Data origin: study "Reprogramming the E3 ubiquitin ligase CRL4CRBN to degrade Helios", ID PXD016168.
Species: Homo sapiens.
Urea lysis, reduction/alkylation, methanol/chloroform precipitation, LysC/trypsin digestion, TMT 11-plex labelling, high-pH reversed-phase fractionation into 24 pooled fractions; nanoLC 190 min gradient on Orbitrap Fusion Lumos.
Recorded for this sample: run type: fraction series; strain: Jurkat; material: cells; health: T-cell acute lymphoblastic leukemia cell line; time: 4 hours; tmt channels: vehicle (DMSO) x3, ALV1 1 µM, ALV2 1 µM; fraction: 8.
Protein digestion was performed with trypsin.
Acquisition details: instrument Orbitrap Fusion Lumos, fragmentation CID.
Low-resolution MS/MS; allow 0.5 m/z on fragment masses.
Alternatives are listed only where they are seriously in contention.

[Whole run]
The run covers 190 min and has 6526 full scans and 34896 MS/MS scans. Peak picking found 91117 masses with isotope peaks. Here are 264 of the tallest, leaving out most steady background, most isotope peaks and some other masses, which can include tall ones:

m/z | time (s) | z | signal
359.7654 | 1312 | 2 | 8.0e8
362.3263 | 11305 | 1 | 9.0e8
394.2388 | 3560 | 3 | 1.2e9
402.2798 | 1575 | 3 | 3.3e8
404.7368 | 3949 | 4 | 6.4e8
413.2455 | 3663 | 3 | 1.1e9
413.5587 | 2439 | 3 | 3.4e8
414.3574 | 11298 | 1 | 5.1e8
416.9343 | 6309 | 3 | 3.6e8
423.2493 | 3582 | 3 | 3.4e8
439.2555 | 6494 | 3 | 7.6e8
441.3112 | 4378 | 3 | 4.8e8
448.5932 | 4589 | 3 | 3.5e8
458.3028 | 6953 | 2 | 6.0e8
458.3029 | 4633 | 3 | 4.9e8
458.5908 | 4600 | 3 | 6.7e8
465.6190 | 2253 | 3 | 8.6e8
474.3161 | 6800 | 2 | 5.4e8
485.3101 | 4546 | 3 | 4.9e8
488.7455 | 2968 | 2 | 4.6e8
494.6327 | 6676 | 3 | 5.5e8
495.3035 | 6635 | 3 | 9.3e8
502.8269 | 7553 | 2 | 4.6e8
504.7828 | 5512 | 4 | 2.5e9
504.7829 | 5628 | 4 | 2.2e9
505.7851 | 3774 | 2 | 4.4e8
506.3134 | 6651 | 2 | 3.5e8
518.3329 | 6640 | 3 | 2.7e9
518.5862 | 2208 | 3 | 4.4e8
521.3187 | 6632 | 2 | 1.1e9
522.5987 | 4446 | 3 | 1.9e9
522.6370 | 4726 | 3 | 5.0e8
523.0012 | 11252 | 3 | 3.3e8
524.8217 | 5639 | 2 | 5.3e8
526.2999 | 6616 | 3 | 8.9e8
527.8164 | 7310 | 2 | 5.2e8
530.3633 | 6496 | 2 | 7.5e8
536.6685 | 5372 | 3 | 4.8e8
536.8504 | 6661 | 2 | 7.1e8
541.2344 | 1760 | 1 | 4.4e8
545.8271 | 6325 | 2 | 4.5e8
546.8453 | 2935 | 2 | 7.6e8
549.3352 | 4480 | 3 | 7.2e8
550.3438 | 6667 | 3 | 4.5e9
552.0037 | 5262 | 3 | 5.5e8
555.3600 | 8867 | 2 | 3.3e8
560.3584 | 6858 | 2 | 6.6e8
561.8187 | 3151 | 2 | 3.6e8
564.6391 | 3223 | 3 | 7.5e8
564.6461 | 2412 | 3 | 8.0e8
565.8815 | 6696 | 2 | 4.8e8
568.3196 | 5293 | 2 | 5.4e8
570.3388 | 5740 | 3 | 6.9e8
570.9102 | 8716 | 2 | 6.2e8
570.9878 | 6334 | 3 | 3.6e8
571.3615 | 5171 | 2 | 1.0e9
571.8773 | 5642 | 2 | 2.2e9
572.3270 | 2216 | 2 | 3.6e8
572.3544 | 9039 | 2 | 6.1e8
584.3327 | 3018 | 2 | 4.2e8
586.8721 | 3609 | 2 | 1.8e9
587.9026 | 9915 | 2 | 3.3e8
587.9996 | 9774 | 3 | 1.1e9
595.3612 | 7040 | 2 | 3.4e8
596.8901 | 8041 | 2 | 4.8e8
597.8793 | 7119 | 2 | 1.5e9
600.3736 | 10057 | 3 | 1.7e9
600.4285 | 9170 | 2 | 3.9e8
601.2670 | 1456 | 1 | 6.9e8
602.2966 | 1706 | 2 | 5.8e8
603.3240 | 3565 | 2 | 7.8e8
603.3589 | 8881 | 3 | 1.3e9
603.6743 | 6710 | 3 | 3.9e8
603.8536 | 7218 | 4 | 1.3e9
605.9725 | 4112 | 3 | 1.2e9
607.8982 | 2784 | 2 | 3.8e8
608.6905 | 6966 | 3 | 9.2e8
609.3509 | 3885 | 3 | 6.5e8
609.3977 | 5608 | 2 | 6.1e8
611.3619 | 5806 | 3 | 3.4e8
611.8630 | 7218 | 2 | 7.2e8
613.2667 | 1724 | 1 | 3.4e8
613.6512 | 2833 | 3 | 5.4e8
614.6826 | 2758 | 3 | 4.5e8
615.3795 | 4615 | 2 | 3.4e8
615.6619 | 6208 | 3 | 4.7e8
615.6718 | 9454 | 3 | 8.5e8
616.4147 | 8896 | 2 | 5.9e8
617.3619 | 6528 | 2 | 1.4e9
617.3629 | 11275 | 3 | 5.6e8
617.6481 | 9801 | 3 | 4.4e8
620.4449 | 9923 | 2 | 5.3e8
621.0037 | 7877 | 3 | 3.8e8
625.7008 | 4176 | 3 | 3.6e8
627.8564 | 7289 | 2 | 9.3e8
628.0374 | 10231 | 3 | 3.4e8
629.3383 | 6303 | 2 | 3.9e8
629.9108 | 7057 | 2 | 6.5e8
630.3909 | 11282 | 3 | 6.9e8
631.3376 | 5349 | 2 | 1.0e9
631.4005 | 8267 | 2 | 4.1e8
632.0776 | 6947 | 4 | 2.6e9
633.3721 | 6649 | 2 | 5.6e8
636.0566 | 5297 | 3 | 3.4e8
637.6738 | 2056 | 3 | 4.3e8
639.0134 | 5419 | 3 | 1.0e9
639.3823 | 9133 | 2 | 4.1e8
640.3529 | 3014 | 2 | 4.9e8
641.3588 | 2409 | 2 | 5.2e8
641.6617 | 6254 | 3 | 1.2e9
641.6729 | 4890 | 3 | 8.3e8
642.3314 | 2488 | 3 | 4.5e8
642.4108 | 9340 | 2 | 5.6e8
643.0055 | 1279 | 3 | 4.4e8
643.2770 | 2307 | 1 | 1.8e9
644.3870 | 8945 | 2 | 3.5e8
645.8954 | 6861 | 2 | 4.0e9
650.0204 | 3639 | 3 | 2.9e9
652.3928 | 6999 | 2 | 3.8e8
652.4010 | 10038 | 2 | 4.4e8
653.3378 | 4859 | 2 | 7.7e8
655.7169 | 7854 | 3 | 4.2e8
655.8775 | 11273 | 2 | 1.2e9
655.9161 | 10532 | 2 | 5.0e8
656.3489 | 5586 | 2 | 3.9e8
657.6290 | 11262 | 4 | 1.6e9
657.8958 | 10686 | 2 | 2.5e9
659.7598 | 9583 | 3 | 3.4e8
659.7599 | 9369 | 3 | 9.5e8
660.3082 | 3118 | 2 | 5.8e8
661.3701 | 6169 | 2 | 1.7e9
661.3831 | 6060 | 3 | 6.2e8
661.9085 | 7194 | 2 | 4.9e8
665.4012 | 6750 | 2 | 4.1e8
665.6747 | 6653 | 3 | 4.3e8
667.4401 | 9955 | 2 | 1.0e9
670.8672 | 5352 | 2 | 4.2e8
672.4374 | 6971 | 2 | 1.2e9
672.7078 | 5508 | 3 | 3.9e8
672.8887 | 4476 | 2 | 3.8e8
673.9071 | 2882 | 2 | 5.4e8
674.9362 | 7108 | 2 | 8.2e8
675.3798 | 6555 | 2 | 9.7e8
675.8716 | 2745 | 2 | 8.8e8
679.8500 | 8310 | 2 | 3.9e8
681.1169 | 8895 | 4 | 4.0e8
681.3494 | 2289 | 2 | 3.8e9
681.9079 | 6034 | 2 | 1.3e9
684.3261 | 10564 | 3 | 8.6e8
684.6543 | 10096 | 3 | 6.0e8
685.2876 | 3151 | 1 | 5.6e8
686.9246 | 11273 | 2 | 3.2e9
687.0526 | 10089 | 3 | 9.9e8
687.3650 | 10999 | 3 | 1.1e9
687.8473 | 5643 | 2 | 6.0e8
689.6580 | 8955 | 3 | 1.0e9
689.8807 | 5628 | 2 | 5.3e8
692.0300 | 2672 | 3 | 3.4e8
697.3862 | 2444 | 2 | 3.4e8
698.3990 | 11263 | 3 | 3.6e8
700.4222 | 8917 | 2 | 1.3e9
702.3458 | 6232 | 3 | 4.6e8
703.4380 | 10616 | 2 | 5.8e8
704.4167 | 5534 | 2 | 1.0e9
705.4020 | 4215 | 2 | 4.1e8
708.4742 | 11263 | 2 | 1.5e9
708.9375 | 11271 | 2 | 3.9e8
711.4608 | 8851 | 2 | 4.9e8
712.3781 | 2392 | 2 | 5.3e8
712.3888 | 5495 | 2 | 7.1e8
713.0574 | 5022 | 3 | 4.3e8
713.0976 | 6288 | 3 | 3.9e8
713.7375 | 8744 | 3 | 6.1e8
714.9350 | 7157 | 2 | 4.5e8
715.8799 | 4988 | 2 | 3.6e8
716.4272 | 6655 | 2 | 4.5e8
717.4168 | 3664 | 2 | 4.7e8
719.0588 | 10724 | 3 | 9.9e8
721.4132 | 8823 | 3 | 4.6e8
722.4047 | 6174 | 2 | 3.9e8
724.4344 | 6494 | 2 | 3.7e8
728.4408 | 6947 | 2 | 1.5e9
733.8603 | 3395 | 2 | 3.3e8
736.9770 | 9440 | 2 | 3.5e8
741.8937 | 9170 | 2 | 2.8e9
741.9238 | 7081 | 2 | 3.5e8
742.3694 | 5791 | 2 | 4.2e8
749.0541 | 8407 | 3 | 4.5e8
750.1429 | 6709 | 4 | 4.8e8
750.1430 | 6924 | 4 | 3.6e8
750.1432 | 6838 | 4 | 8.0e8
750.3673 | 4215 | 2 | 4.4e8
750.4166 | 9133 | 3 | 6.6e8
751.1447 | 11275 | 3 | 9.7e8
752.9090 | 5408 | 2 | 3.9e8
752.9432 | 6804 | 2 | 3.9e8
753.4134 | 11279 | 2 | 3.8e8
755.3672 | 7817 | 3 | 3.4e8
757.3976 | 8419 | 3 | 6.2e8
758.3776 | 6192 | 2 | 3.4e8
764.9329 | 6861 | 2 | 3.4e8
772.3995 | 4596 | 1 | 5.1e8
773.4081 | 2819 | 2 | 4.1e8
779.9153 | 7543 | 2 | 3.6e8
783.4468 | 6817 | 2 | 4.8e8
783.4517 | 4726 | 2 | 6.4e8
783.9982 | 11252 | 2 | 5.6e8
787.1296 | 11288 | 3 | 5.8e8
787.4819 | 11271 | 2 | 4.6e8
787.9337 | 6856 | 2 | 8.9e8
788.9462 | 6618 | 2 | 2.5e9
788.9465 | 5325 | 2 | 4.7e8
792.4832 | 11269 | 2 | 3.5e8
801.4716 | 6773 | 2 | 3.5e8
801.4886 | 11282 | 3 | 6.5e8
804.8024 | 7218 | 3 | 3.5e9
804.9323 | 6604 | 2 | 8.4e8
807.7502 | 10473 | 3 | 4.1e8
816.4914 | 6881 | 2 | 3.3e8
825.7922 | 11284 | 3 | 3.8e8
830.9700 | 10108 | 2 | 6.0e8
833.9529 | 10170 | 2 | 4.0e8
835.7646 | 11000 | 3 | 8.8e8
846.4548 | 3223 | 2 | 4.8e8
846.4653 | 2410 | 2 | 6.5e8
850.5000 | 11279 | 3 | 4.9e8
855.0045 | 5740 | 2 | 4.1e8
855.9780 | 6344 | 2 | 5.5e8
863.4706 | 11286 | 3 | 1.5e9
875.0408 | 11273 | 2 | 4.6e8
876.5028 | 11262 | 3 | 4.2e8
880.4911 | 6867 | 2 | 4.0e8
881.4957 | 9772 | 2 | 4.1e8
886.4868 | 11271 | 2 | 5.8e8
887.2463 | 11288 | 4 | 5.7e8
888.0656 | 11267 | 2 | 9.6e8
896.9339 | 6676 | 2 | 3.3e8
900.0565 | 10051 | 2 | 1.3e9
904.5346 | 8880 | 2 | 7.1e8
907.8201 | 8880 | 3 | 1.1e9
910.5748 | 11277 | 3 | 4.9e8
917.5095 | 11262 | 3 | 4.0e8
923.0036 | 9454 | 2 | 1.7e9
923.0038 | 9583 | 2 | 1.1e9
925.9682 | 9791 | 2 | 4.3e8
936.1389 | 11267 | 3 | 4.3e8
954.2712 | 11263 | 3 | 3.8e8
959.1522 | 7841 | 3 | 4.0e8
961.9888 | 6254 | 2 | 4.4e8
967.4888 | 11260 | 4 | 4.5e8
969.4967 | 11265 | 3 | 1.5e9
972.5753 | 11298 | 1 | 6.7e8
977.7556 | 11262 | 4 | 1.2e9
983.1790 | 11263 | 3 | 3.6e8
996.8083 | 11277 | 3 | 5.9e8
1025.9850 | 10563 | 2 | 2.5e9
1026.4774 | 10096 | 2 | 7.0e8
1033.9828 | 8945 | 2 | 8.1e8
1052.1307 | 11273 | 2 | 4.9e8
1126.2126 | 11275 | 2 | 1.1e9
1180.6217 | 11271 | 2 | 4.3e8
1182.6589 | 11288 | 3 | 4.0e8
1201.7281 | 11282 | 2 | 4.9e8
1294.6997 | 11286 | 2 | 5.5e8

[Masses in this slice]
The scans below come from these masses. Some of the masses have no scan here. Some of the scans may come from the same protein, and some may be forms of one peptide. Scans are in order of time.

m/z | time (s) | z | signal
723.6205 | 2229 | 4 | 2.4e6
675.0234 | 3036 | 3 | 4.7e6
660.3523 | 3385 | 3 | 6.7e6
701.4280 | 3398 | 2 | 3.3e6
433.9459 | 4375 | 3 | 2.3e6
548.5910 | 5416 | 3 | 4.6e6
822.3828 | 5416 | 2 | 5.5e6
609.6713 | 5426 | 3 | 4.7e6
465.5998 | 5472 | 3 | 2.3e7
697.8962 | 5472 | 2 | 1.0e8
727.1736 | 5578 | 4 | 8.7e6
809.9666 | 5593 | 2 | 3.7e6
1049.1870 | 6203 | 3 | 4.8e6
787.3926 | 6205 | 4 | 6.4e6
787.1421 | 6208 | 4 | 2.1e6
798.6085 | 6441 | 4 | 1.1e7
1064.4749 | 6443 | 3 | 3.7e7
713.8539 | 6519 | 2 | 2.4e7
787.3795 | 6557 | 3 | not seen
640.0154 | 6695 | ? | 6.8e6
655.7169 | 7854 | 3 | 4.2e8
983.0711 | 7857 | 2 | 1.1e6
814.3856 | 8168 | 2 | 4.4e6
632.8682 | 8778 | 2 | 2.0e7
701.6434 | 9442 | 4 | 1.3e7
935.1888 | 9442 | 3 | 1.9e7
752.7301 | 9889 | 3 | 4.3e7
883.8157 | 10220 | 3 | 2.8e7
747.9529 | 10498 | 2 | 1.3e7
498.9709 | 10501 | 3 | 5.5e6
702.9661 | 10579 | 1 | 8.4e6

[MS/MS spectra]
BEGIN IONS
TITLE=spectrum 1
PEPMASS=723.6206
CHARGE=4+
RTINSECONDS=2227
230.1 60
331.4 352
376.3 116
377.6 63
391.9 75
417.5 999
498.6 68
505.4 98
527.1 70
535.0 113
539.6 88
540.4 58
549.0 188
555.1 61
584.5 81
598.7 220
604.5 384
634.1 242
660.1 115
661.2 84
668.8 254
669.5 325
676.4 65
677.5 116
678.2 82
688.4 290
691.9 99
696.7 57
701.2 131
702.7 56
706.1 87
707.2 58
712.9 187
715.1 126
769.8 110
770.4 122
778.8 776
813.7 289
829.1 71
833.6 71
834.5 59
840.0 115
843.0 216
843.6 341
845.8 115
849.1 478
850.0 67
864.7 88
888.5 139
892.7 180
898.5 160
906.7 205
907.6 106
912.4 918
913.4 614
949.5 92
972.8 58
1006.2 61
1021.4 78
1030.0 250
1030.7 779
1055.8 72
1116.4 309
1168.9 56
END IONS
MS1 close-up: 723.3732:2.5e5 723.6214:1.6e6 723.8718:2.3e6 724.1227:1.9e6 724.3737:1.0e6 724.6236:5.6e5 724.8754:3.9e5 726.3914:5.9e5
Fragment annotation: 331.4: y3^2; 376.3: y1; 391.9: b5^2; 417.5: y5^2; 498.6: b7^2; 505.4: y2; 549.0: b8^2; 555.1: y7^2; 598.7: b9^2; 604.5: y8^2; 634.1: b10^2; 677.5: b11^2; 769.8: y11^2 or b13-H2O^2; 778.8: b13^2; 813.7: y12^2; 833.6: y5; 843.0: b14^2; 849.1: y13^2; 864.7: y21^3 or b6-NH3; 892.7: b15^2; 898.5: y14^2; 972.8: b16^2; 1006.2: y16^2; 1030.0: b17^2; 1055.8: y17^2; 1116.4: b19^2; 1168.9: y19^2
Proposed peptides:
1. [+229.1629]-AVRPEVNTVASSDEVC[+57.0215]DGDREK[+229.1629]: 99%
From: Lysine-specific demethylase PHF2 (PHF2, O75151)

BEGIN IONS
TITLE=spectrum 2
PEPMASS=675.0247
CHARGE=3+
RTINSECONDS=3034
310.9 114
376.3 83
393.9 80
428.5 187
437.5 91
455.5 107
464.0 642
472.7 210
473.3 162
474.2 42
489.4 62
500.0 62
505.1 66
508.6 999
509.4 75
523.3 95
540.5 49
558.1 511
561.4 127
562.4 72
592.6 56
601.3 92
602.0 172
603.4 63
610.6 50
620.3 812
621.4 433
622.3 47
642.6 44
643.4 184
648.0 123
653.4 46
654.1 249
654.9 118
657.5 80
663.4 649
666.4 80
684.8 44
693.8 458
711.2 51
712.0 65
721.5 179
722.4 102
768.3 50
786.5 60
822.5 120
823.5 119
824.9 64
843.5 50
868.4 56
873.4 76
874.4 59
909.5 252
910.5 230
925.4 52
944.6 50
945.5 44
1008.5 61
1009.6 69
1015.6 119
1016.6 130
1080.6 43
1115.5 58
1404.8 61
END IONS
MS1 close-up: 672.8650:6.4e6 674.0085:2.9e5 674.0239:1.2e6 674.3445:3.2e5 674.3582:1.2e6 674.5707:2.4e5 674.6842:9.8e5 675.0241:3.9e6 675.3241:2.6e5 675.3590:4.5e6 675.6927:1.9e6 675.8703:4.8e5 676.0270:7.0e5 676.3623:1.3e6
Fragment annotation: 310.9: y5^2; 393.9: b5^2; 437.5: b6^2; 455.5: y8^2; 508.6: b8^2; 523.3: y4; 540.5: y10^2; 558.1: b9^2; 561.4: b3; 601.3: b10^2; 603.4: y5-NH3; 620.3: y5; 621.4: y5 M+1; 693.8: b12-H2O^2; 721.5: y6; 722.4: y6 M+1; 786.5: b5; 822.5: y7; 873.4: b6; 909.5: y8; 944.6: b7; 1008.5: y9; 1015.6: b8
Proposed peptides:
1. [+229.1629]-LSMPQSAAVSTTPPHNR: 99%
From: Ral GTPase-activating protein subunit beta (RALGAPB, Q86X10)

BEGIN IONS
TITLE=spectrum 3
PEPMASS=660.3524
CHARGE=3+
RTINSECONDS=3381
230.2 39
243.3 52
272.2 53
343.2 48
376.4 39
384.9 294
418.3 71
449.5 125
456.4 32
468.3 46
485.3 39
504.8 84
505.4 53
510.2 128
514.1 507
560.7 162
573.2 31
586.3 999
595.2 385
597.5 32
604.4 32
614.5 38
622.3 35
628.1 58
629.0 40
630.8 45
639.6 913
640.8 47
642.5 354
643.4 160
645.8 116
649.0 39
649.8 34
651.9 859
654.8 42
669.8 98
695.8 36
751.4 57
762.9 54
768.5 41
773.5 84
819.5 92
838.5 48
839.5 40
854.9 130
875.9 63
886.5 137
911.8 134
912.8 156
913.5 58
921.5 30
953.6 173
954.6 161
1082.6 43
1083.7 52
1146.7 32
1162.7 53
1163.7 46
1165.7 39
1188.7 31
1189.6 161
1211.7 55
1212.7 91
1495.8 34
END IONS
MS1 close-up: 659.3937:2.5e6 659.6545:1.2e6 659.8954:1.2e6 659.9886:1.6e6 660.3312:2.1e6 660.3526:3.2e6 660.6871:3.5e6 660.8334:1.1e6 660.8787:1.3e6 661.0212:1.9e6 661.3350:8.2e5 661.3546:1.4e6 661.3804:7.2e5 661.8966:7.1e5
Fragment annotation: 243.3: y4^2; 272.2: y2; 343.2: b1; 384.9: y7^2; 449.5: y8^2; 456.4: b2; 468.3: y4-NH3; 504.8: y9-H2O^2; 514.1: y9^2; 642.5: b4; 643.4: b4 M+1; 669.8: y12^2; 751.4: y7-NH3; 768.5: y7; 838.5: b6; 854.9: b14^2; 953.6: b7; 1082.6: b8; 1211.7: b9
Proposed peptides:
1. [+229.1629]-LLGEPVDEEGPEGRPR: 99%
From: EP300-interacting inhibitor of differentiation 2 (EID2, Q8N6I1)

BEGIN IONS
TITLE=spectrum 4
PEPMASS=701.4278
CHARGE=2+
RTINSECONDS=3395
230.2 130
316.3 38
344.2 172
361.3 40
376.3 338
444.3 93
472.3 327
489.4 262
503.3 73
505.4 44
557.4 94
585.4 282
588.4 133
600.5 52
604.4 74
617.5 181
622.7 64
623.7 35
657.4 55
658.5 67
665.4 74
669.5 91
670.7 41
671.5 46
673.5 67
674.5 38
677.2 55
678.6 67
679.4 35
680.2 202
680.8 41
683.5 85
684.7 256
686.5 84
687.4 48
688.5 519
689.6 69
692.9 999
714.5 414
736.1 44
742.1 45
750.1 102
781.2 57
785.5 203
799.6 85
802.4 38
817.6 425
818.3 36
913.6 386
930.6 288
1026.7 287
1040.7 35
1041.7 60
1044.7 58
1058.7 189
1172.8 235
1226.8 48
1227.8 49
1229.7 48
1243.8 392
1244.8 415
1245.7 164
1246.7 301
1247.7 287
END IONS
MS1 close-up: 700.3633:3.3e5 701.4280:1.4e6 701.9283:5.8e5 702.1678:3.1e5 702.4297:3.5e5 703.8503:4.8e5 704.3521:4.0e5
Fragment annotation: 316.3: a1; 344.2: b1; 376.3: y1; 444.3: a2; 472.3: b2; 489.4: y2; 557.4: a3; 585.4: b3; 600.5: y3-NH3; 617.5: y3; 671.5: y4-NH3; 688.5: y4; 689.6: y4 M+1; 692.9: parent-H2O^2; 714.5: b4; 785.5: b5; 799.6: y5-H2O; 817.6: y5; 913.6: b6; 930.6: y6; 1026.7: b7; 1040.7: y7-H2O; 1041.7: y7-NH3; 1058.7: y7
Proposed peptides:
1. [+229.1629]-NQLEAQLK[+229.1629]: 99%
From: Centrosome-associated protein 350 (CEP350, Q5VT06)

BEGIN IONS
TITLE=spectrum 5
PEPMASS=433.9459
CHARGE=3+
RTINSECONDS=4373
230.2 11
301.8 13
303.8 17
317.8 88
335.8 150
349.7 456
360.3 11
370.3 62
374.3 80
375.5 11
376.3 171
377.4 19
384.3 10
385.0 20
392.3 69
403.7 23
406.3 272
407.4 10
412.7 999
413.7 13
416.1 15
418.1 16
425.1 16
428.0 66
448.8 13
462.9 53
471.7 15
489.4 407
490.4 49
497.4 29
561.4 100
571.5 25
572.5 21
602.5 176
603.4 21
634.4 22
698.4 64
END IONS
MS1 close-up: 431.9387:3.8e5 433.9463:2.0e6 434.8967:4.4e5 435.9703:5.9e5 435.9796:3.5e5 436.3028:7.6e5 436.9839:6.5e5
Fragment annotation: 349.7: b4^2; 370.3: y4^2; 376.3: y1; 377.4: y1 M+1; 406.3: b5^2; 428.0: parent-H2O^3; 462.9: b6^2; 489.4: y2; 490.4: y2 M+1; 561.4: b3; 602.5: y3; 603.4: y3 M+1; 698.4: b4
Proposed peptides:
1. [+229.1629]-MVTHILK[+229.1629]: 80%
2. [+229.1629]-MHSLLIK[+229.1629]: 15%
From: Stromelysin-2 (MMP10, P09238), if the peptide is right

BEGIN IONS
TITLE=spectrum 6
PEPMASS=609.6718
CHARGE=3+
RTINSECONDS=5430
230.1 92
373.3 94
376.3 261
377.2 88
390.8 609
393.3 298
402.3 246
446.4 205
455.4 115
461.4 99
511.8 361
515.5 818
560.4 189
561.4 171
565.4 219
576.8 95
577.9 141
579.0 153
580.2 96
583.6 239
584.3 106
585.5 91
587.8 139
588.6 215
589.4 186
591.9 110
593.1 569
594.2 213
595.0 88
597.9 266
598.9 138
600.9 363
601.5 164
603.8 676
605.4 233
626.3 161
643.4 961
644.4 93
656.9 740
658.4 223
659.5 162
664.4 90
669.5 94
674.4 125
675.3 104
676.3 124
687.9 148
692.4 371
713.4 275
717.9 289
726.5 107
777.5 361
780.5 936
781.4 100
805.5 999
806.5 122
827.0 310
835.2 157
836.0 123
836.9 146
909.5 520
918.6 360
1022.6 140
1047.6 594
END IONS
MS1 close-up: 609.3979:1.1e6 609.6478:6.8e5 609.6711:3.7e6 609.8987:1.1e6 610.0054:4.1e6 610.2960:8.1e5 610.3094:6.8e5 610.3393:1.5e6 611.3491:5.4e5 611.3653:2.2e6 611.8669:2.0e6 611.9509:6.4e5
Fragment annotation: 390.8: y6^2; 393.3: b1; 402.3: y3; 455.4: y7^2; 511.8: y8^2; 515.5: y4; 593.1: b8^2; 603.8: parent-H2O^3; 605.4: b3; 643.4: y5; 644.4: y5 M+1; 656.9: b9^2; 664.4: a4; 669.5: y11^2; 674.4: b4-H2O; 692.4: b4; 713.4: b10^2; 717.9: y12^2; 777.5: b11^2; 780.5: y6; 781.4: y6 M+1; 805.5: b5; 806.5: b5 M+1; 827.0: b12^2; 909.5: y7; 918.6: b6; 1022.6: y8; 1047.6: b7
Proposed peptides:
1. [+229.1629]-YPDSILEHQIQVR: 99%
From: DNA replication licensing factor MCM4 (MCM4, P33991)

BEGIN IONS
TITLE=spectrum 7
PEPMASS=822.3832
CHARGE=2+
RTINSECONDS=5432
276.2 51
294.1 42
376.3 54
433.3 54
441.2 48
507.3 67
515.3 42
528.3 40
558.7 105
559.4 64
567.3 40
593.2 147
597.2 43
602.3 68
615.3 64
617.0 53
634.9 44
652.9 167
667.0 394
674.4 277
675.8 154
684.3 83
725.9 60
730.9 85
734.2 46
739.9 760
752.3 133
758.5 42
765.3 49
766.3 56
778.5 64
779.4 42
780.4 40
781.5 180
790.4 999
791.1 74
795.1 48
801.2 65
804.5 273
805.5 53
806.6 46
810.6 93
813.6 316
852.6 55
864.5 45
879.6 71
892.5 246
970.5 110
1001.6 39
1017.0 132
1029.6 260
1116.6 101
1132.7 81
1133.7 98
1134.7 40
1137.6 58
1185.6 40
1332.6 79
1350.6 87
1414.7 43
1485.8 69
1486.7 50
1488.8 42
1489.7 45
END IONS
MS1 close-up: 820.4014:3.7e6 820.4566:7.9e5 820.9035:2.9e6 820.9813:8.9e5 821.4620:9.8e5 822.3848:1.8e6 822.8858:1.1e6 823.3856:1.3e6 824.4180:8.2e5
Fragment annotation: 276.2: y2-H2O; 294.1: y2; 441.2: y3; 528.3: y4; 559.4: b3; 597.2: y5-H2O; 615.3: y5; 667.0: b10-H2O^2; 674.4: b4; 675.8: b10^2; 730.9: b11-H2O^2; 739.9: b11^2; 752.3: y6; 813.6: parent-H2O^2; 864.5: a6; 892.5: b6; 970.5: y8; 1001.6: a7; 1029.6: b7; 1116.6: b8; 1185.6: b9-H2O; 1332.6: b10-H2O; 1350.6: b10
Proposed peptides:
1. [+229.1629]-SIEDFAHSSFQM[+15.9949]: 99%
From: Isocitrate dehydrogenase [NADP] cytoplasmic (IDH1, O75874)

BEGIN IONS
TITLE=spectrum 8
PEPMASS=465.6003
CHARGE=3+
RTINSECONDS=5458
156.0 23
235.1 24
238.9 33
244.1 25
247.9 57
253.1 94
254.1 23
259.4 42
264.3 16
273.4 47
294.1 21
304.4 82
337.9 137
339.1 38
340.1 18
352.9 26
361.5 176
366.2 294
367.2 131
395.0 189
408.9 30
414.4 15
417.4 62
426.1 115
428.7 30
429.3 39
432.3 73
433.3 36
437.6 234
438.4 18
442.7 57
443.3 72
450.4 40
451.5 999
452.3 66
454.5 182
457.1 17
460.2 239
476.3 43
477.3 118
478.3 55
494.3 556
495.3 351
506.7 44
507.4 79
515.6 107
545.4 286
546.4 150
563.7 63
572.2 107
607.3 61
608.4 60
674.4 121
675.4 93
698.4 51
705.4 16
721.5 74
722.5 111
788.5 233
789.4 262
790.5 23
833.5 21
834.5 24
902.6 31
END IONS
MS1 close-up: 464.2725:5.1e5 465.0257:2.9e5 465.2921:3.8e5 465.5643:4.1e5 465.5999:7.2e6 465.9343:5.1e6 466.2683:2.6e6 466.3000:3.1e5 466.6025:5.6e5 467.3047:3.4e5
Fragment annotation: 156.0: y1; 235.1: y2-H2O; 253.1: y2; 304.4: y5^2; 337.9: b4^2; 361.5: y6^2; 366.2: y3; 395.0: b5^2; 426.1: y7^2; 432.3: b2; 451.5: b6^2; 476.3: y4-H2O; 477.3: y4-NH3; 494.3: y4; 515.6: b7^2; 545.4: b3; 572.2: b8^2; 607.3: y5; 674.4: b4; 721.5: y6; 788.5: b5
Proposed peptides:
1. [+229.1629]-TTIENIQLPH: 99%
From: DNA replication licensing factor MCM4 (MCM4, P33991)

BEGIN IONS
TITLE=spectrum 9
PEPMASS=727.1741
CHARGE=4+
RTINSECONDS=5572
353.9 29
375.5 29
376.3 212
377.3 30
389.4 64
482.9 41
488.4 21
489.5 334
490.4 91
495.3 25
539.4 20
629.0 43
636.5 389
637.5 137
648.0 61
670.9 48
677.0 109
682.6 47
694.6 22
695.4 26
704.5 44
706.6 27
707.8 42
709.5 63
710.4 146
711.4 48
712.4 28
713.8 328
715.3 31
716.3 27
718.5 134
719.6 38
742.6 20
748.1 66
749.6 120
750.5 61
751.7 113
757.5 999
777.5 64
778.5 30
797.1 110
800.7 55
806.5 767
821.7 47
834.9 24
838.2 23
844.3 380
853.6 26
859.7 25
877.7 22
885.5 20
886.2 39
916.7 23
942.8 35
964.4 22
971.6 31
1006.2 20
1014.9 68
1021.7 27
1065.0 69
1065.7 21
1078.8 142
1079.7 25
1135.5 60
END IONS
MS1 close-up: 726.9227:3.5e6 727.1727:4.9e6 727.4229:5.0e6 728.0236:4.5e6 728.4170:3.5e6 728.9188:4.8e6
Fragment annotation: 376.3: y1; 377.3: y1 M+1; 489.5: y2; 490.4: y2 M+1; 636.5: y3; 637.5: y3 M+1; 677.0: b16^3; 706.6: b5; 710.4: y15^3; 749.6: y4; 750.5: y4 M+1; 757.5: b18^3; 777.5: b6; 778.5: b6 M+1; 806.5: b19^3; 844.3: b20^3; 1021.7: y7; 1078.8: b17^2
Proposed peptides:
1. [+229.1629]-HGPGQAPDVK[+229.1629]PVQNGSQLFIK[+229.1629] isolated at M+1: 90%
2. [+229.1629]-HGPGQAPDVK[+229.1629]PVQN[+0.9840]GSQLFIK[+229.1629]: 5%
From: Lysine-specific demethylase PHF2 (PHF2, O75151)

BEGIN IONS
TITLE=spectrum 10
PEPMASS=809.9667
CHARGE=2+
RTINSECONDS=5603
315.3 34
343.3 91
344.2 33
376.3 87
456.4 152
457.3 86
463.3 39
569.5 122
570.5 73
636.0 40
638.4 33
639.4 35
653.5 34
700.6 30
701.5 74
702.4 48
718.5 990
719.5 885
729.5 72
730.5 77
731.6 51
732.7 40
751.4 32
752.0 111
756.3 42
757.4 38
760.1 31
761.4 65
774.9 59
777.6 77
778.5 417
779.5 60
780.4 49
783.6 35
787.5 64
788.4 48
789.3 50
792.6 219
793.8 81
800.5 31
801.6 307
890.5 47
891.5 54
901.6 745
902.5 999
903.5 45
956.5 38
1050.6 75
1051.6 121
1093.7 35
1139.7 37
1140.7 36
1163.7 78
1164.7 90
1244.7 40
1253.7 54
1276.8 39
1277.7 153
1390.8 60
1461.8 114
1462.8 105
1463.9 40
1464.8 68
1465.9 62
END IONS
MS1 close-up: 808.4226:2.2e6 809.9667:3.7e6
Fragment annotation: 315.3: a1; 343.3: b1; 376.3: y1; 456.4: b2; 463.3: y2; 569.5: b3; 718.5: y5; 729.5: b4; 890.5: y7; 901.6: b6; 1050.6: y8; 1163.7: y9; 1276.8: y10
Proposed peptides:
1. [+229.1629]-ILLC[+57.0215]GDPGTSK[+229.1629]: 99%
From: DNA replication licensing factor MCM4 (MCM4, P33991)

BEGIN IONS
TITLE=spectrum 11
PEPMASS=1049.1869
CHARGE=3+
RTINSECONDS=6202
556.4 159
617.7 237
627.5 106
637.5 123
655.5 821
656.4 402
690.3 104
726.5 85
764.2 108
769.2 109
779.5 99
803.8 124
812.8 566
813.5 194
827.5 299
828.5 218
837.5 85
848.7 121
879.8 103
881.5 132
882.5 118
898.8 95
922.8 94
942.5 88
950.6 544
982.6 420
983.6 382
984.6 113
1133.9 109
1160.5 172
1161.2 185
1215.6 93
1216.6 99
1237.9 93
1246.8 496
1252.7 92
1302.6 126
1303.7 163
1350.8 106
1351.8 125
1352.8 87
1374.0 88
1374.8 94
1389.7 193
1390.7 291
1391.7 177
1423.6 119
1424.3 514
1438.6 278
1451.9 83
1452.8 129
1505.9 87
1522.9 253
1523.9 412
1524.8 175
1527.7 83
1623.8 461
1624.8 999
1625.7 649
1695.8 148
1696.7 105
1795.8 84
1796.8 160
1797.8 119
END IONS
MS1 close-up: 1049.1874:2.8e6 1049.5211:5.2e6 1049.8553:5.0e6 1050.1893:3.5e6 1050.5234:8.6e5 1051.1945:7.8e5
Fragment annotation: 556.4: b4; 627.5: a5; 637.5: b5-H2O; 655.5: b5; 656.4: b5 M+1; 726.5: b13^2 or y5; 812.8: y13^2; 827.5: y6; 881.5: b7; 898.8: y15^2; 922.8: b17^2; 942.5: y7; 982.6: b8; 1160.5: b21^2; 1215.6: y9; 1302.6: y10; 1350.8: b12; 1374.8: y25^2; 1389.7: y11; 1423.6: y26^2; 1451.9: b13; 1522.9: b14; 1623.8: y13; 1795.8: y15
Proposed peptides:
1. [+229.1629]-APASVPETPTAVTAPHSSSWDTYYQPR: 99%
From: Phosphatidylserine lipase ABHD16A (ABHD16A, O95870)

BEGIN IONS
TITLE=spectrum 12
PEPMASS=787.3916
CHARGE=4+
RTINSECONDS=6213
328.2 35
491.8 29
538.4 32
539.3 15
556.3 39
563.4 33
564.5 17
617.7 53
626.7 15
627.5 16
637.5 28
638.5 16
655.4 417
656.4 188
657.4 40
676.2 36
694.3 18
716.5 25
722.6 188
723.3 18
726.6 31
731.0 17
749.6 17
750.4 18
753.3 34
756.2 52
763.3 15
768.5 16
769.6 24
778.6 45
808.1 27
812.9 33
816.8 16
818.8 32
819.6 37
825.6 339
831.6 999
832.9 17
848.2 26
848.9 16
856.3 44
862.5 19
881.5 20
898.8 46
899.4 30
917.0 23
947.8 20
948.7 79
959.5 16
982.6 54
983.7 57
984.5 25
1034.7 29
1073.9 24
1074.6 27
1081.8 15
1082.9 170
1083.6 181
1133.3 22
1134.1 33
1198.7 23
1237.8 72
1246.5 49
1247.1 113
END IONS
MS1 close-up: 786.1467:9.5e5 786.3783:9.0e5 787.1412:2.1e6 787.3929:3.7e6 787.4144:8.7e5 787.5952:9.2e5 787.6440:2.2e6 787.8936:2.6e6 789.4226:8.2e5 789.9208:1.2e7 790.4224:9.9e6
Fragment annotation: 538.4: b4-H2O; 539.3: b4-H2O M+1; 556.3: b4; 563.4: y4; 655.4: b5; 656.4: b5 M+1; 881.5: b7; 982.6: b8; 983.7: y17^2; 1082.9: y19^2; 1133.3: y20^2
Proposed peptides:
1. [+229.1629]-APASVPETPTAVTAPHSSSWDTYYQPR isolated at M+1: 85%
2. [+229.1629]-APASVPETPTAVTAPHSSSWDTYYQ[+0.9840]PR: 15%
From: Phosphatidylserine lipase ABHD16A (ABHD16A, O95870)

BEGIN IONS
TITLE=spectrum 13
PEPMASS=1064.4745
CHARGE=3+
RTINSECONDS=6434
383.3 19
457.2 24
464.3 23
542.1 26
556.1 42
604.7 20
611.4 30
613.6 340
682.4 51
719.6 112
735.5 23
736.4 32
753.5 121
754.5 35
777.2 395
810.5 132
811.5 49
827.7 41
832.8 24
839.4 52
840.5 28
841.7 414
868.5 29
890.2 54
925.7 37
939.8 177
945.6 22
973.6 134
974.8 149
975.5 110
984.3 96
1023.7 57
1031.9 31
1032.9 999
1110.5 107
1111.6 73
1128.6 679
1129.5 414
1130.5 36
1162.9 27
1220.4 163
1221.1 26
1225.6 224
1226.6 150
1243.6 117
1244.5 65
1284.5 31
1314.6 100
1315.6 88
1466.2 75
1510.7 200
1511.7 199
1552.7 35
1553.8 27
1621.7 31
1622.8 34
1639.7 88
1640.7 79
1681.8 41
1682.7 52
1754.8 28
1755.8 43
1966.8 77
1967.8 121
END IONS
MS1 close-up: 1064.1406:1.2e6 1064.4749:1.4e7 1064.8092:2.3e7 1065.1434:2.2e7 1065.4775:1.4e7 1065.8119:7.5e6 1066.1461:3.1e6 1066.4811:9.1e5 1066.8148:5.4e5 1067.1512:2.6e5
Fragment annotation: 464.3: b2; 611.4: b3; 613.6: b8^2; 682.4: b4; 719.6: b10^2; 735.5: y6-H2O; 736.4: y6-NH3; 753.5: y6; 754.5: y6 M+1; 777.2: b11^2; 810.5: b5; 841.7: b12^2; 868.5: y7; 890.2: b13^2; 939.8: b14^2; 945.6: a6; 973.6: b6; 974.8: b15^2 or y17-H2O^2; 984.3: y17^2; 1032.9: b16^2; 1128.6: y9; 1129.5: y9 M+1; 1162.9: b18^2; 1220.4: b19^2; 1225.6: b8; 1226.6: b8 M+1; 1243.6: y10; 1244.5: y10 M+1; 1314.6: y11; 1315.6: y11 M+1; 1510.7: y13; 1511.7: y13 M+1; 1552.7: b11; 1553.8: b11 M+1; 1622.8: y14-NH3; 1639.7: y14; 1640.7: y14 M+1; 1681.8: b12; 1682.7: b12 M+1; 1754.8: y15; 1966.8: y17
Proposed peptides:
1. [+229.1629]-AYFAQYHDPDDEPVADPYDQSFESR: 99%
From: Mitogen-activated protein kinase 14 (MAPK14, Q16539)

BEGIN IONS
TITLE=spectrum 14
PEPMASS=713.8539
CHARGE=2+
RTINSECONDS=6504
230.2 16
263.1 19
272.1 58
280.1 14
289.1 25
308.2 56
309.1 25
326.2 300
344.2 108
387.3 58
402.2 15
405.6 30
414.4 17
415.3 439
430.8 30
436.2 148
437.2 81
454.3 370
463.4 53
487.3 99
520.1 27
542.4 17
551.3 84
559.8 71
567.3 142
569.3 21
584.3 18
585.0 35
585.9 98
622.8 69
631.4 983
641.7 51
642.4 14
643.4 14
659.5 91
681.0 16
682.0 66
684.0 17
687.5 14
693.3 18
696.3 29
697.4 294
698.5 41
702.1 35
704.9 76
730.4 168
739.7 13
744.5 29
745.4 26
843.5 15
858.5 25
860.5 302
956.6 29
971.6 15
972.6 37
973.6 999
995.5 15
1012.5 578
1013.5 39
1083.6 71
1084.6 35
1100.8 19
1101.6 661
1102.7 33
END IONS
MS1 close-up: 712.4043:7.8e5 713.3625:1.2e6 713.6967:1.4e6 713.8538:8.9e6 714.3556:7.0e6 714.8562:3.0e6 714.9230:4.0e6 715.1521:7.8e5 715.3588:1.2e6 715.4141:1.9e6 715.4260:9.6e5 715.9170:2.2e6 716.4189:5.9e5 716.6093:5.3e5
Fragment annotation: none made
Proposed peptides: unidentified

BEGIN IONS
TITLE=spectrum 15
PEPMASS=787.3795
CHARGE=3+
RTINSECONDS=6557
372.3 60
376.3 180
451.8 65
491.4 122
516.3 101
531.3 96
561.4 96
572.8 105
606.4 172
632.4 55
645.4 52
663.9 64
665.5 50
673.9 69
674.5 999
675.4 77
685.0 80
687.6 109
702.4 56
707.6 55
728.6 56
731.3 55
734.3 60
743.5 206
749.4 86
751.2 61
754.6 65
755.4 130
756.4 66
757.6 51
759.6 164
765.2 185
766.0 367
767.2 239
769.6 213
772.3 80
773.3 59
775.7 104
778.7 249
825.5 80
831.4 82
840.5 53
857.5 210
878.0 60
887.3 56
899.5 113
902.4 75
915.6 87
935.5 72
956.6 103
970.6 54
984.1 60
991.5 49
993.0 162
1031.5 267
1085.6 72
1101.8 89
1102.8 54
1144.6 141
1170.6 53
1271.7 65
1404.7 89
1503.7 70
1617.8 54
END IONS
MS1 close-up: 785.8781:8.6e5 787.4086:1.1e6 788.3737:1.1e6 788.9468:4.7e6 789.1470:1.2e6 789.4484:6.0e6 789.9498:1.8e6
Fragment annotation: 372.3: y4^2; 376.3: y1; 491.4: y2; 516.3: b7^2; 531.3: b3; 572.8: b8^2 or y12^3; 606.4: y3; 645.4: b4; 665.5: y9^2; 743.5: y4; 765.2: y11^2; 831.4: b5; 840.5: y5-NH3; 857.5: y5; 878.0: b13^2; 902.4: b6; 915.6: y13^2; 935.5: b14^2; 956.6: y6; 984.1: b15-H2O^2; 993.0: b15^2; 1031.5: b7; 1085.6: y7; 1144.6: b8; 1404.7: b10; 1503.7: b11; 1617.8: b12
Proposed peptides:
1. [+229.1629]-GEDNWAELMEVNHDDK[+229.1629]: 99%
From: Ankyrin repeat domain-containing protein 13A (ANKRD13A, Q8IZ07)

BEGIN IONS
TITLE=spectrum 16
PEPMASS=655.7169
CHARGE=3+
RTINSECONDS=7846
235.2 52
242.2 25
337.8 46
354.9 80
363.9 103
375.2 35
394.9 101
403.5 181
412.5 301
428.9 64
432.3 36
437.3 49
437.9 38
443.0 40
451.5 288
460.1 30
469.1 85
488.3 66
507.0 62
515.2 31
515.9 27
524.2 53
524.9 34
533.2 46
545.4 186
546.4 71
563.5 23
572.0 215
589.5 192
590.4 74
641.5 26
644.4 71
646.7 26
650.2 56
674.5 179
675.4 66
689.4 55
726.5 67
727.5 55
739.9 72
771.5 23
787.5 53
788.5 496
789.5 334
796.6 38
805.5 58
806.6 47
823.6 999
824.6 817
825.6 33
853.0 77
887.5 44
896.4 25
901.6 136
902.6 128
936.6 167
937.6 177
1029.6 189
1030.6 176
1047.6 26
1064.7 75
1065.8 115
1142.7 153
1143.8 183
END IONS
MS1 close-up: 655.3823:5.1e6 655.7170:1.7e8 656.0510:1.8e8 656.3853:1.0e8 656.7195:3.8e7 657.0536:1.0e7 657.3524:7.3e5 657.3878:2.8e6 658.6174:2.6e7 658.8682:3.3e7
Compared with scan 8, this peptide measures about 570.35 Da heavier. Shared peaks include scan 8's b2, b3, b4, b5, b5^2, b6^2 and b8^2. Shifted by that mass: that scan's y1 to 726.5 (y6 here), y2 to 823.6 (y7 here), y3 to 936.6 (y8 here), y4 to 1064.7 (y9 here).
Fragment annotation: 363.9: y6^2; 375.2: y3; 394.9: b5^2; 403.5: y7-H2O^2; 412.5: y7^2; 432.3: b2; 451.5: b6^2; 469.1: y8^2; 488.3: y4; 545.4: b3; 546.4: b3 M+1; 572.0: b8^2; 589.5: y5 or y10^2; 674.5: b4; 675.4: b4 M+1; 726.5: y6; 771.5: b5-NH3; 788.5: b5; 805.5: y7-H2O; 823.6: y7; 901.6: b6; 936.6: y8; 1029.6: b7; 1047.6: y9-NH3; 1064.7: y9; 1142.7: b8
Proposed peptides:
1. [+229.1629]-TTIENIQLPHTLLSR: 99%
From: DNA replication licensing factor MCM4 (MCM4, P33991)

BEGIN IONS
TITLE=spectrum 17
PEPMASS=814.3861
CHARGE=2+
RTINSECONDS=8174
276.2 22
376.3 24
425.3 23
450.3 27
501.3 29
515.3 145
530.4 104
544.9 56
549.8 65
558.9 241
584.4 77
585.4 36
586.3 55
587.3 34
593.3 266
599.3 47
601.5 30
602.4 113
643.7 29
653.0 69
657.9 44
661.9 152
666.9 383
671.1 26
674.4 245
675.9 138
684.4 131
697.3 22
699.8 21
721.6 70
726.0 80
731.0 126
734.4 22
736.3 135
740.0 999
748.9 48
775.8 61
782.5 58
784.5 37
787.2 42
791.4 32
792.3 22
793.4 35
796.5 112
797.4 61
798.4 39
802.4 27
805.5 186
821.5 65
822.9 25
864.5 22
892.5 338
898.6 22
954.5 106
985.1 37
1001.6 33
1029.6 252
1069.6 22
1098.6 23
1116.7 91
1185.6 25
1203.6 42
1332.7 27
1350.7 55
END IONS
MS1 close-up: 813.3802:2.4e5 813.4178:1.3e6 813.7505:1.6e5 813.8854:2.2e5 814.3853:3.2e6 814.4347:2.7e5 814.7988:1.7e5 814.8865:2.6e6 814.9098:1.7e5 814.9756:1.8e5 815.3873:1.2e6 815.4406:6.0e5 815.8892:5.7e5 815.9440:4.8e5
Compared with scan 7, the neutral mass is about 15.99 Da lighter. Recurring here: that scan's b4, b6, b7, b8, b10, b10^2 and b11^2. Moved by the same mass: that scan's y3 to 425.3, y5 to 599.3, y6 to 736.3, y8 to 954.5.
Fragment annotation: 425.3: y3; 515.3: b7^2; 558.9: b8^2; 593.3: b9-H2O^2; 599.3: y5; 602.4: b9^2; 666.9: b10-H2O^2; 674.4: b4; 675.9: b10^2; 731.0: b11-H2O^2; 736.3: y6; 740.0: b11^2; 805.5: parent-H2O^2; 821.5: b5; 864.5: a6; 892.5: b6; 954.5: y8; 1001.6: a7; 1029.6: b7; 1069.6: y9; 1098.6: b8-H2O; 1116.7: b8; 1185.6: b9-H2O; 1203.6: b9; 1332.7: b10-H2O; 1350.7: b10
Proposed peptides:
1. [+229.1629]-SIEDFAHSSFQM: 99%
From: Isocitrate dehydrogenase [NADP] cytoplasmic (IDH1, O75874)

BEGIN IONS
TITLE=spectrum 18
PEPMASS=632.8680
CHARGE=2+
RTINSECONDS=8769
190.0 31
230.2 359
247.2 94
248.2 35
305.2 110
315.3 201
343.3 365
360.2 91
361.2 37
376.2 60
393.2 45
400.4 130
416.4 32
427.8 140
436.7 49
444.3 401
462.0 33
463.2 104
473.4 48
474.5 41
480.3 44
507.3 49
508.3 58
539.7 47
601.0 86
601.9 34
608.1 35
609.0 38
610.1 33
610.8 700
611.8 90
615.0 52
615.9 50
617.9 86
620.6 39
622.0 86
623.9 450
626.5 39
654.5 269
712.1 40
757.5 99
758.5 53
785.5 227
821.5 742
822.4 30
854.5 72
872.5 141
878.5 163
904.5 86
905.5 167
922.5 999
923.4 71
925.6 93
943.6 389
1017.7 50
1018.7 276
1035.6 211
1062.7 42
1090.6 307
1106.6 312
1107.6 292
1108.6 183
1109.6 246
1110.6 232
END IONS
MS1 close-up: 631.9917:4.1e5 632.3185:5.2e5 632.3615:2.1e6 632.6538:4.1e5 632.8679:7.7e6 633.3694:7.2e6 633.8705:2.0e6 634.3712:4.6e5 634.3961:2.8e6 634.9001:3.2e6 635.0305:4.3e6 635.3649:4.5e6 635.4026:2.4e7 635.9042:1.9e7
Fragment annotation: 305.2: y2-NH3; 315.3: a1; 343.3: b1; 376.2: y3-NH3; 393.2: y3; 416.4: a2; 444.3: b2; 462.0: y8^2; 463.2: y4-NH3; 480.3: y4; 623.9: parent-H2O^2; 626.5: a4; 654.5: b4; 757.5: a5; 785.5: b5; 821.5: y7; 822.4: y7 M+1; 854.5: b6-H2O; 872.5: b6; 904.5: y8-H2O; 905.5: y8-NH3; 922.5: y8; 923.4: y8 M+1; 925.6: b7-H2O; 943.6: b7; 1062.7: a8; 1090.6: b8
Proposed peptides:
1. [+229.1629]-ITPLMSAFR: 99%
From: Ankyrin repeat and KH domain-containing protein 1 (ANKHD1, Q8IWZ3)

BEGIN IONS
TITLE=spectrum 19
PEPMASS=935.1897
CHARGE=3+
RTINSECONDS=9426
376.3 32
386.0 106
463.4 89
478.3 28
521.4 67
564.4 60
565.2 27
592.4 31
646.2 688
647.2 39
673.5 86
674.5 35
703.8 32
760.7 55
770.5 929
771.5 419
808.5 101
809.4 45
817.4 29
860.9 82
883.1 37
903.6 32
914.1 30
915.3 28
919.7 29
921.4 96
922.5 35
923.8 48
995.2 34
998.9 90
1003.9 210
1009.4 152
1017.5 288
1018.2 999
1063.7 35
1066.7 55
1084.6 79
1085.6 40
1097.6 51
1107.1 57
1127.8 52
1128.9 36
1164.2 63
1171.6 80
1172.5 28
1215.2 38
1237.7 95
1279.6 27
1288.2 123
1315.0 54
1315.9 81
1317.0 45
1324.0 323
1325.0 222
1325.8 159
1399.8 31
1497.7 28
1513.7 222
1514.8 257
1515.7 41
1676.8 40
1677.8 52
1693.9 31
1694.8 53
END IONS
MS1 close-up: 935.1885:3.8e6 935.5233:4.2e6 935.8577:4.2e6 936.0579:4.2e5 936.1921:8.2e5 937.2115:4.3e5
Fragment annotation: 376.3: y1; 386.0: y5^2; 463.4: y2; 478.3: b2; 592.4: b3; 646.2: y7^2; 673.5: y4; 674.5: y4 M+1; 760.7: y9^2; 770.5: y5; 771.5: y5 M+1; 808.5: b5; 809.4: b5 M+1; 860.9: y11^2; 998.9: y13^2; 1017.5: b13^2; 1084.6: b7; 1085.6: b7 M+1; 1097.6: y15-H2O^2; 1127.8: y6; 1128.9: y6 M+1; 1171.6: b8; 1172.5: b8 M+1; 1513.7: b11; 1514.8: b11 M+1; 1676.8: b12; 1677.8: b12 M+1
Proposed peptides:
1. [+229.1629]-TFNSELYSLNDYK[+229.1629]PPISK[+229.1629]: 99%
From: SR-related and CTD-associated factor 8 (SCAF8, Q9UPN6)

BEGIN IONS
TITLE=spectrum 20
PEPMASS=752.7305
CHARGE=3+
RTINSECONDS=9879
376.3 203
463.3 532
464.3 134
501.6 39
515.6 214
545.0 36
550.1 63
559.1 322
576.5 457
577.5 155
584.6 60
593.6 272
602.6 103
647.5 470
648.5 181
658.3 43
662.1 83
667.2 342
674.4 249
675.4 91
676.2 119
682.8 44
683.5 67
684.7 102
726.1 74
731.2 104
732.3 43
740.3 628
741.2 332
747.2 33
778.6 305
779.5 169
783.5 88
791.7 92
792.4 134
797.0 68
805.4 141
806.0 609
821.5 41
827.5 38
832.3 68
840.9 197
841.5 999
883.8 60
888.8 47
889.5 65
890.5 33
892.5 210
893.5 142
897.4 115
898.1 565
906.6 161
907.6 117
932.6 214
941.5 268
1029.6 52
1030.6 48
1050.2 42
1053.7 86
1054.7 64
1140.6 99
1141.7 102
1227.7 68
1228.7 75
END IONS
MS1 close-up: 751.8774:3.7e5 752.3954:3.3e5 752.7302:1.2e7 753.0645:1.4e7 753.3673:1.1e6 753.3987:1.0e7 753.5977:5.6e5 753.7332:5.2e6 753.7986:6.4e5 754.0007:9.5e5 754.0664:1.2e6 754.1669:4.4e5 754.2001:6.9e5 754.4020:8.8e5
Against scan 17, the neutral mass is about 628.41 Da heavier. Recurring here: that scan's b5, b6, b7, b7^2, b8^2, b9^2, b10^2 and b11^2. Moved by the same mass: that scan's y3 to 1053.7 (y7 here), y5 to 1227.7 (y9 here).
Fragment annotation: 376.3: y1; 463.3: y2; 464.3: y2 M+1; 515.6: b7^2; 559.1: b8^2; 576.5: y3; 577.5: y3 M+1; 593.6: b9-H2O^2; 602.6: b9^2; 647.5: y4; 648.5: y4 M+1; 674.4: b4; 675.4: b4 M+1; 676.2: b10^2; 682.8: y10^2; 731.2: b11-H2O^2; 740.3: b11^2; 778.6: y5; 779.5: y5 M+1; 805.4: b12^2; 821.5: b5; 889.5: y6-NH3; 890.5: y6-NH3 M+1; 892.5: b6; 893.5: b6 M+1; 897.4: b14^2; 906.6: y6; 907.6: y6 M+1; 1029.6: b7; 1053.7: y7; 1054.7: y7 M+1; 1140.6: y8; 1227.7: y9
Proposed peptides:
1. [+229.1629]-SIEDFAHSSFQMALSK[+229.1629]: 99%
From: Isocitrate dehydrogenase [NADP] cytoplasmic (IDH1, O75874)

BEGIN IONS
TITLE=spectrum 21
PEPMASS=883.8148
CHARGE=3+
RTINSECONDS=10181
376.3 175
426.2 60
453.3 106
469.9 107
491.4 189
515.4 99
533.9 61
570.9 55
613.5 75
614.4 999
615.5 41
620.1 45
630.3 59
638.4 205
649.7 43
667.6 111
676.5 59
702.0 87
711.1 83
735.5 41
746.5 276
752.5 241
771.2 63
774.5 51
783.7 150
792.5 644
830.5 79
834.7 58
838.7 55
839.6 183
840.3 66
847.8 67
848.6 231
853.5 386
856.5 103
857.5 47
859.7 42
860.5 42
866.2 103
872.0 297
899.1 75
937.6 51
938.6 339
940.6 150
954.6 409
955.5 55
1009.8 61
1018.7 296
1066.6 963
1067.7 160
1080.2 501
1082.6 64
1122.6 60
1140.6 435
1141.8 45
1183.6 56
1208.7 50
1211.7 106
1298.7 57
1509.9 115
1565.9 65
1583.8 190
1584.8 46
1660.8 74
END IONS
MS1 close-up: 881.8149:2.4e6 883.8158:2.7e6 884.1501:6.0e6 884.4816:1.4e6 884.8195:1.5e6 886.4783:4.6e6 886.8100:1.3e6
Fragment annotation: 376.3: y1; 469.9: b7^2; 491.4: y2; 515.4: b3; 570.9: y7^2; 614.4: b4; 615.5: b4 M+1; 638.4: y3; 667.6: b11-H2O^2; 676.5: b11^2; 711.1: b12-H2O^2; 746.5: b13-H2O^2; 752.5: y4; 792.5: y12^2; 839.6: b6; 848.6: b14^2; 853.5: y5; 856.5: y13^2; 899.1: b15^2; 937.6: y6-NH3; 938.6: b7; 940.6: b16-H2O^2; 954.6: y6; 955.5: y6 M+1; 1018.7: y16^2; 1066.6: b8; 1067.7: b8 M+1; 1080.2: b18^2; 1122.6: y7-H2O; 1140.6: y7; 1141.8: y7 M+1; 1211.7: y8; 1298.7: y9; 1509.9: b13; 1565.9: y12-H2O; 1583.8: y12; 1584.8: y12 M+1
Proposed peptides:
1. [+229.1629]-ATLVPQVQPSTSAWTTNFDK[+229.1629]: 99%
From: Zinc finger protein 830 (ZNF830, Q96NB3)

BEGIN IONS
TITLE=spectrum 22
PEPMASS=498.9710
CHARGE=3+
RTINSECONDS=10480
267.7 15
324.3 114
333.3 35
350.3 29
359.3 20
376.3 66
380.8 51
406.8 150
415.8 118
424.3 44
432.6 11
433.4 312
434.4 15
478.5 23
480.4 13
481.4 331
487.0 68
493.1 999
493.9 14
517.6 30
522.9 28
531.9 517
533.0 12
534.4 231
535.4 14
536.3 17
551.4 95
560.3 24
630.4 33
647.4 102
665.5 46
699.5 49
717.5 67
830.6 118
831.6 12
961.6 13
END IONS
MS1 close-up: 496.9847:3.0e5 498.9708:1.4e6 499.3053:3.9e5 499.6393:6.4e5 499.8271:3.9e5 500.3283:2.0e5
Fragment annotation: 333.3: y4^2; 350.3: b5-H2O^2; 380.8: y5-H2O^2; 406.8: b6-H2O^2; 415.8: b6^2; 424.3: y6-H2O^2; 433.4: y2; 434.4: y2 M+1; 481.4: b7^2; 493.1: parent-H2O^3; 522.9: b8-H2O^2; 531.9: b8^2; 534.4: y3; 535.4: y3 M+1; 551.4: b9-H2O^2; 560.3: b9^2; 630.4: b4; 647.4: y4-H2O; 665.5: y4; 699.5: b5-H2O; 717.5: b5; 830.6: b6; 831.6: b6 M+1; 961.6: b7
Proposed peptides:
1. [+229.1629]-SSLLSLMTGK[+229.1629]: 99%
From: Rab11 family-interacting protein 1 (RAB11FIP1, Q6WKZ4)

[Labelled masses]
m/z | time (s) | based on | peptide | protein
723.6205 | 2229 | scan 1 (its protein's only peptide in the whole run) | [+229.1629]-AVRPEVNTVASSDEVC[+57.0215]DGDREK[+229.1629] | PHF2 (rests on one peptide)
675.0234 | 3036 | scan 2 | [+229.1629]-LSMPQSAAVSTTPPHNR | RALGAPB
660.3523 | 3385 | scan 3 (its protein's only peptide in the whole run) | [+229.1629]-LLGEPVDEEGPEGRPR | EID2 (rests on one peptide)
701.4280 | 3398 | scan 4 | [+229.1629]-NQLEAQLK[+229.1629] | CEP350
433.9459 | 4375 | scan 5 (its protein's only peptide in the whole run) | [+229.1629]-MVTHILK[+229.1629] (uncertain) | MMP10, if the peptide is right (rests on one peptide)
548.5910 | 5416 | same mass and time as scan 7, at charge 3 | [+229.1629]-SIEDFAHSSFQM[+15.9949] | IDH1
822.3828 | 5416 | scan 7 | [+229.1629]-SIEDFAHSSFQM[+15.9949] | IDH1
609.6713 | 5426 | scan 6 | [+229.1629]-YPDSILEHQIQVR | MCM4
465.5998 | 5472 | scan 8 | [+229.1629]-TTIENIQLPH | MCM4
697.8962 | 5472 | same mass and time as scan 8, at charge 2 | [+229.1629]-TTIENIQLPH | MCM4
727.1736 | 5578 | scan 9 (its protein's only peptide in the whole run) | [+229.1629]-HGPGQAPDVK[+229.1629]PVQNGSQLFIK[+229.1629] isolated at M+1 | PHF2 (rests on one peptide)
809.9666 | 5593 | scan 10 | [+229.1629]-ILLC[+57.0215]GDPGTSK[+229.1629] | MCM4
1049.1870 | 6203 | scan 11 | [+229.1629]-APASVPETPTAVTAPHSSSWDTYYQPR | ABHD16A
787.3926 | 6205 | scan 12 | [+229.1629]-APASVPETPTAVTAPHSSSWDTYYQPR isolated at M+1 | ABHD16A
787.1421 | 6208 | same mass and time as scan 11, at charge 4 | [+229.1629]-APASVPETPTAVTAPHSSSWDTYYQPR | ABHD16A
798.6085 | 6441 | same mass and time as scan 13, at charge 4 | [+229.1629]-AYFAQYHDPDDEPVADPYDQSFESR | MAPK14
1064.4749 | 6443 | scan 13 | [+229.1629]-AYFAQYHDPDDEPVADPYDQSFESR | MAPK14
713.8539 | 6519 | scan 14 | unknown | -
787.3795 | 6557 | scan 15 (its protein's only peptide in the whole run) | [+229.1629]-GEDNWAELMEVNHDDK[+229.1629] | ANKRD13A (rests on one peptide)
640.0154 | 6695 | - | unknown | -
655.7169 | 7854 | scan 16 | [+229.1629]-TTIENIQLPHTLLSR | MCM4
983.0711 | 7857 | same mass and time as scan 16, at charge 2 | [+229.1629]-TTIENIQLPHTLLSR | MCM4
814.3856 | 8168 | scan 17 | [+229.1629]-SIEDFAHSSFQM | IDH1
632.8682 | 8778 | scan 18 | [+229.1629]-ITPLMSAFR | ANKHD1
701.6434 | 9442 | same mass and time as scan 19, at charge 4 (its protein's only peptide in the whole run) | [+229.1629]-TFNSELYSLNDYK[+229.1629]PPISK[+229.1629] | SCAF8 (rests on one peptide)
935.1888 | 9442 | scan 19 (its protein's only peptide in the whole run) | [+229.1629]-TFNSELYSLNDYK[+229.1629]PPISK[+229.1629] | SCAF8 (rests on one peptide)
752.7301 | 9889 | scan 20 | [+229.1629]-SIEDFAHSSFQMALSK[+229.1629] | IDH1
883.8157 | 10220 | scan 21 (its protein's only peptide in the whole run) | [+229.1629]-ATLVPQVQPSTSAWTTNFDK[+229.1629] | ZNF830 (rests on one peptide)
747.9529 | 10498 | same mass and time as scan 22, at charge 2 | [+229.1629]-SSLLSLMTGK[+229.1629] | RAB11FIP1
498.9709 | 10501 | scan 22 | [+229.1629]-SSLLSLMTGK[+229.1629] | RAB11FIP1
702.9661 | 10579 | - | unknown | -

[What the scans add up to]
- Scans 1 and 9: 2 peptides of Lysine-specific demethylase PHF2 (PHF2, O75151). These scans cover residues 71-91 and 448-469 of its 1096 residues.
- Scans 6, 8, 10 and 16: 4 peptides of DNA replication licensing factor MCM4 (MCM4, P33991). These scans cover residues 249-261, 506-516 and 629-643 of its 863 residues.
- Scans 7, 17 and 20: 2 peptides of Isocitrate dehydrogenase [NADP] cytoplasmic (IDH1, O75874). These scans cover residues 188-203 of its 414 residues.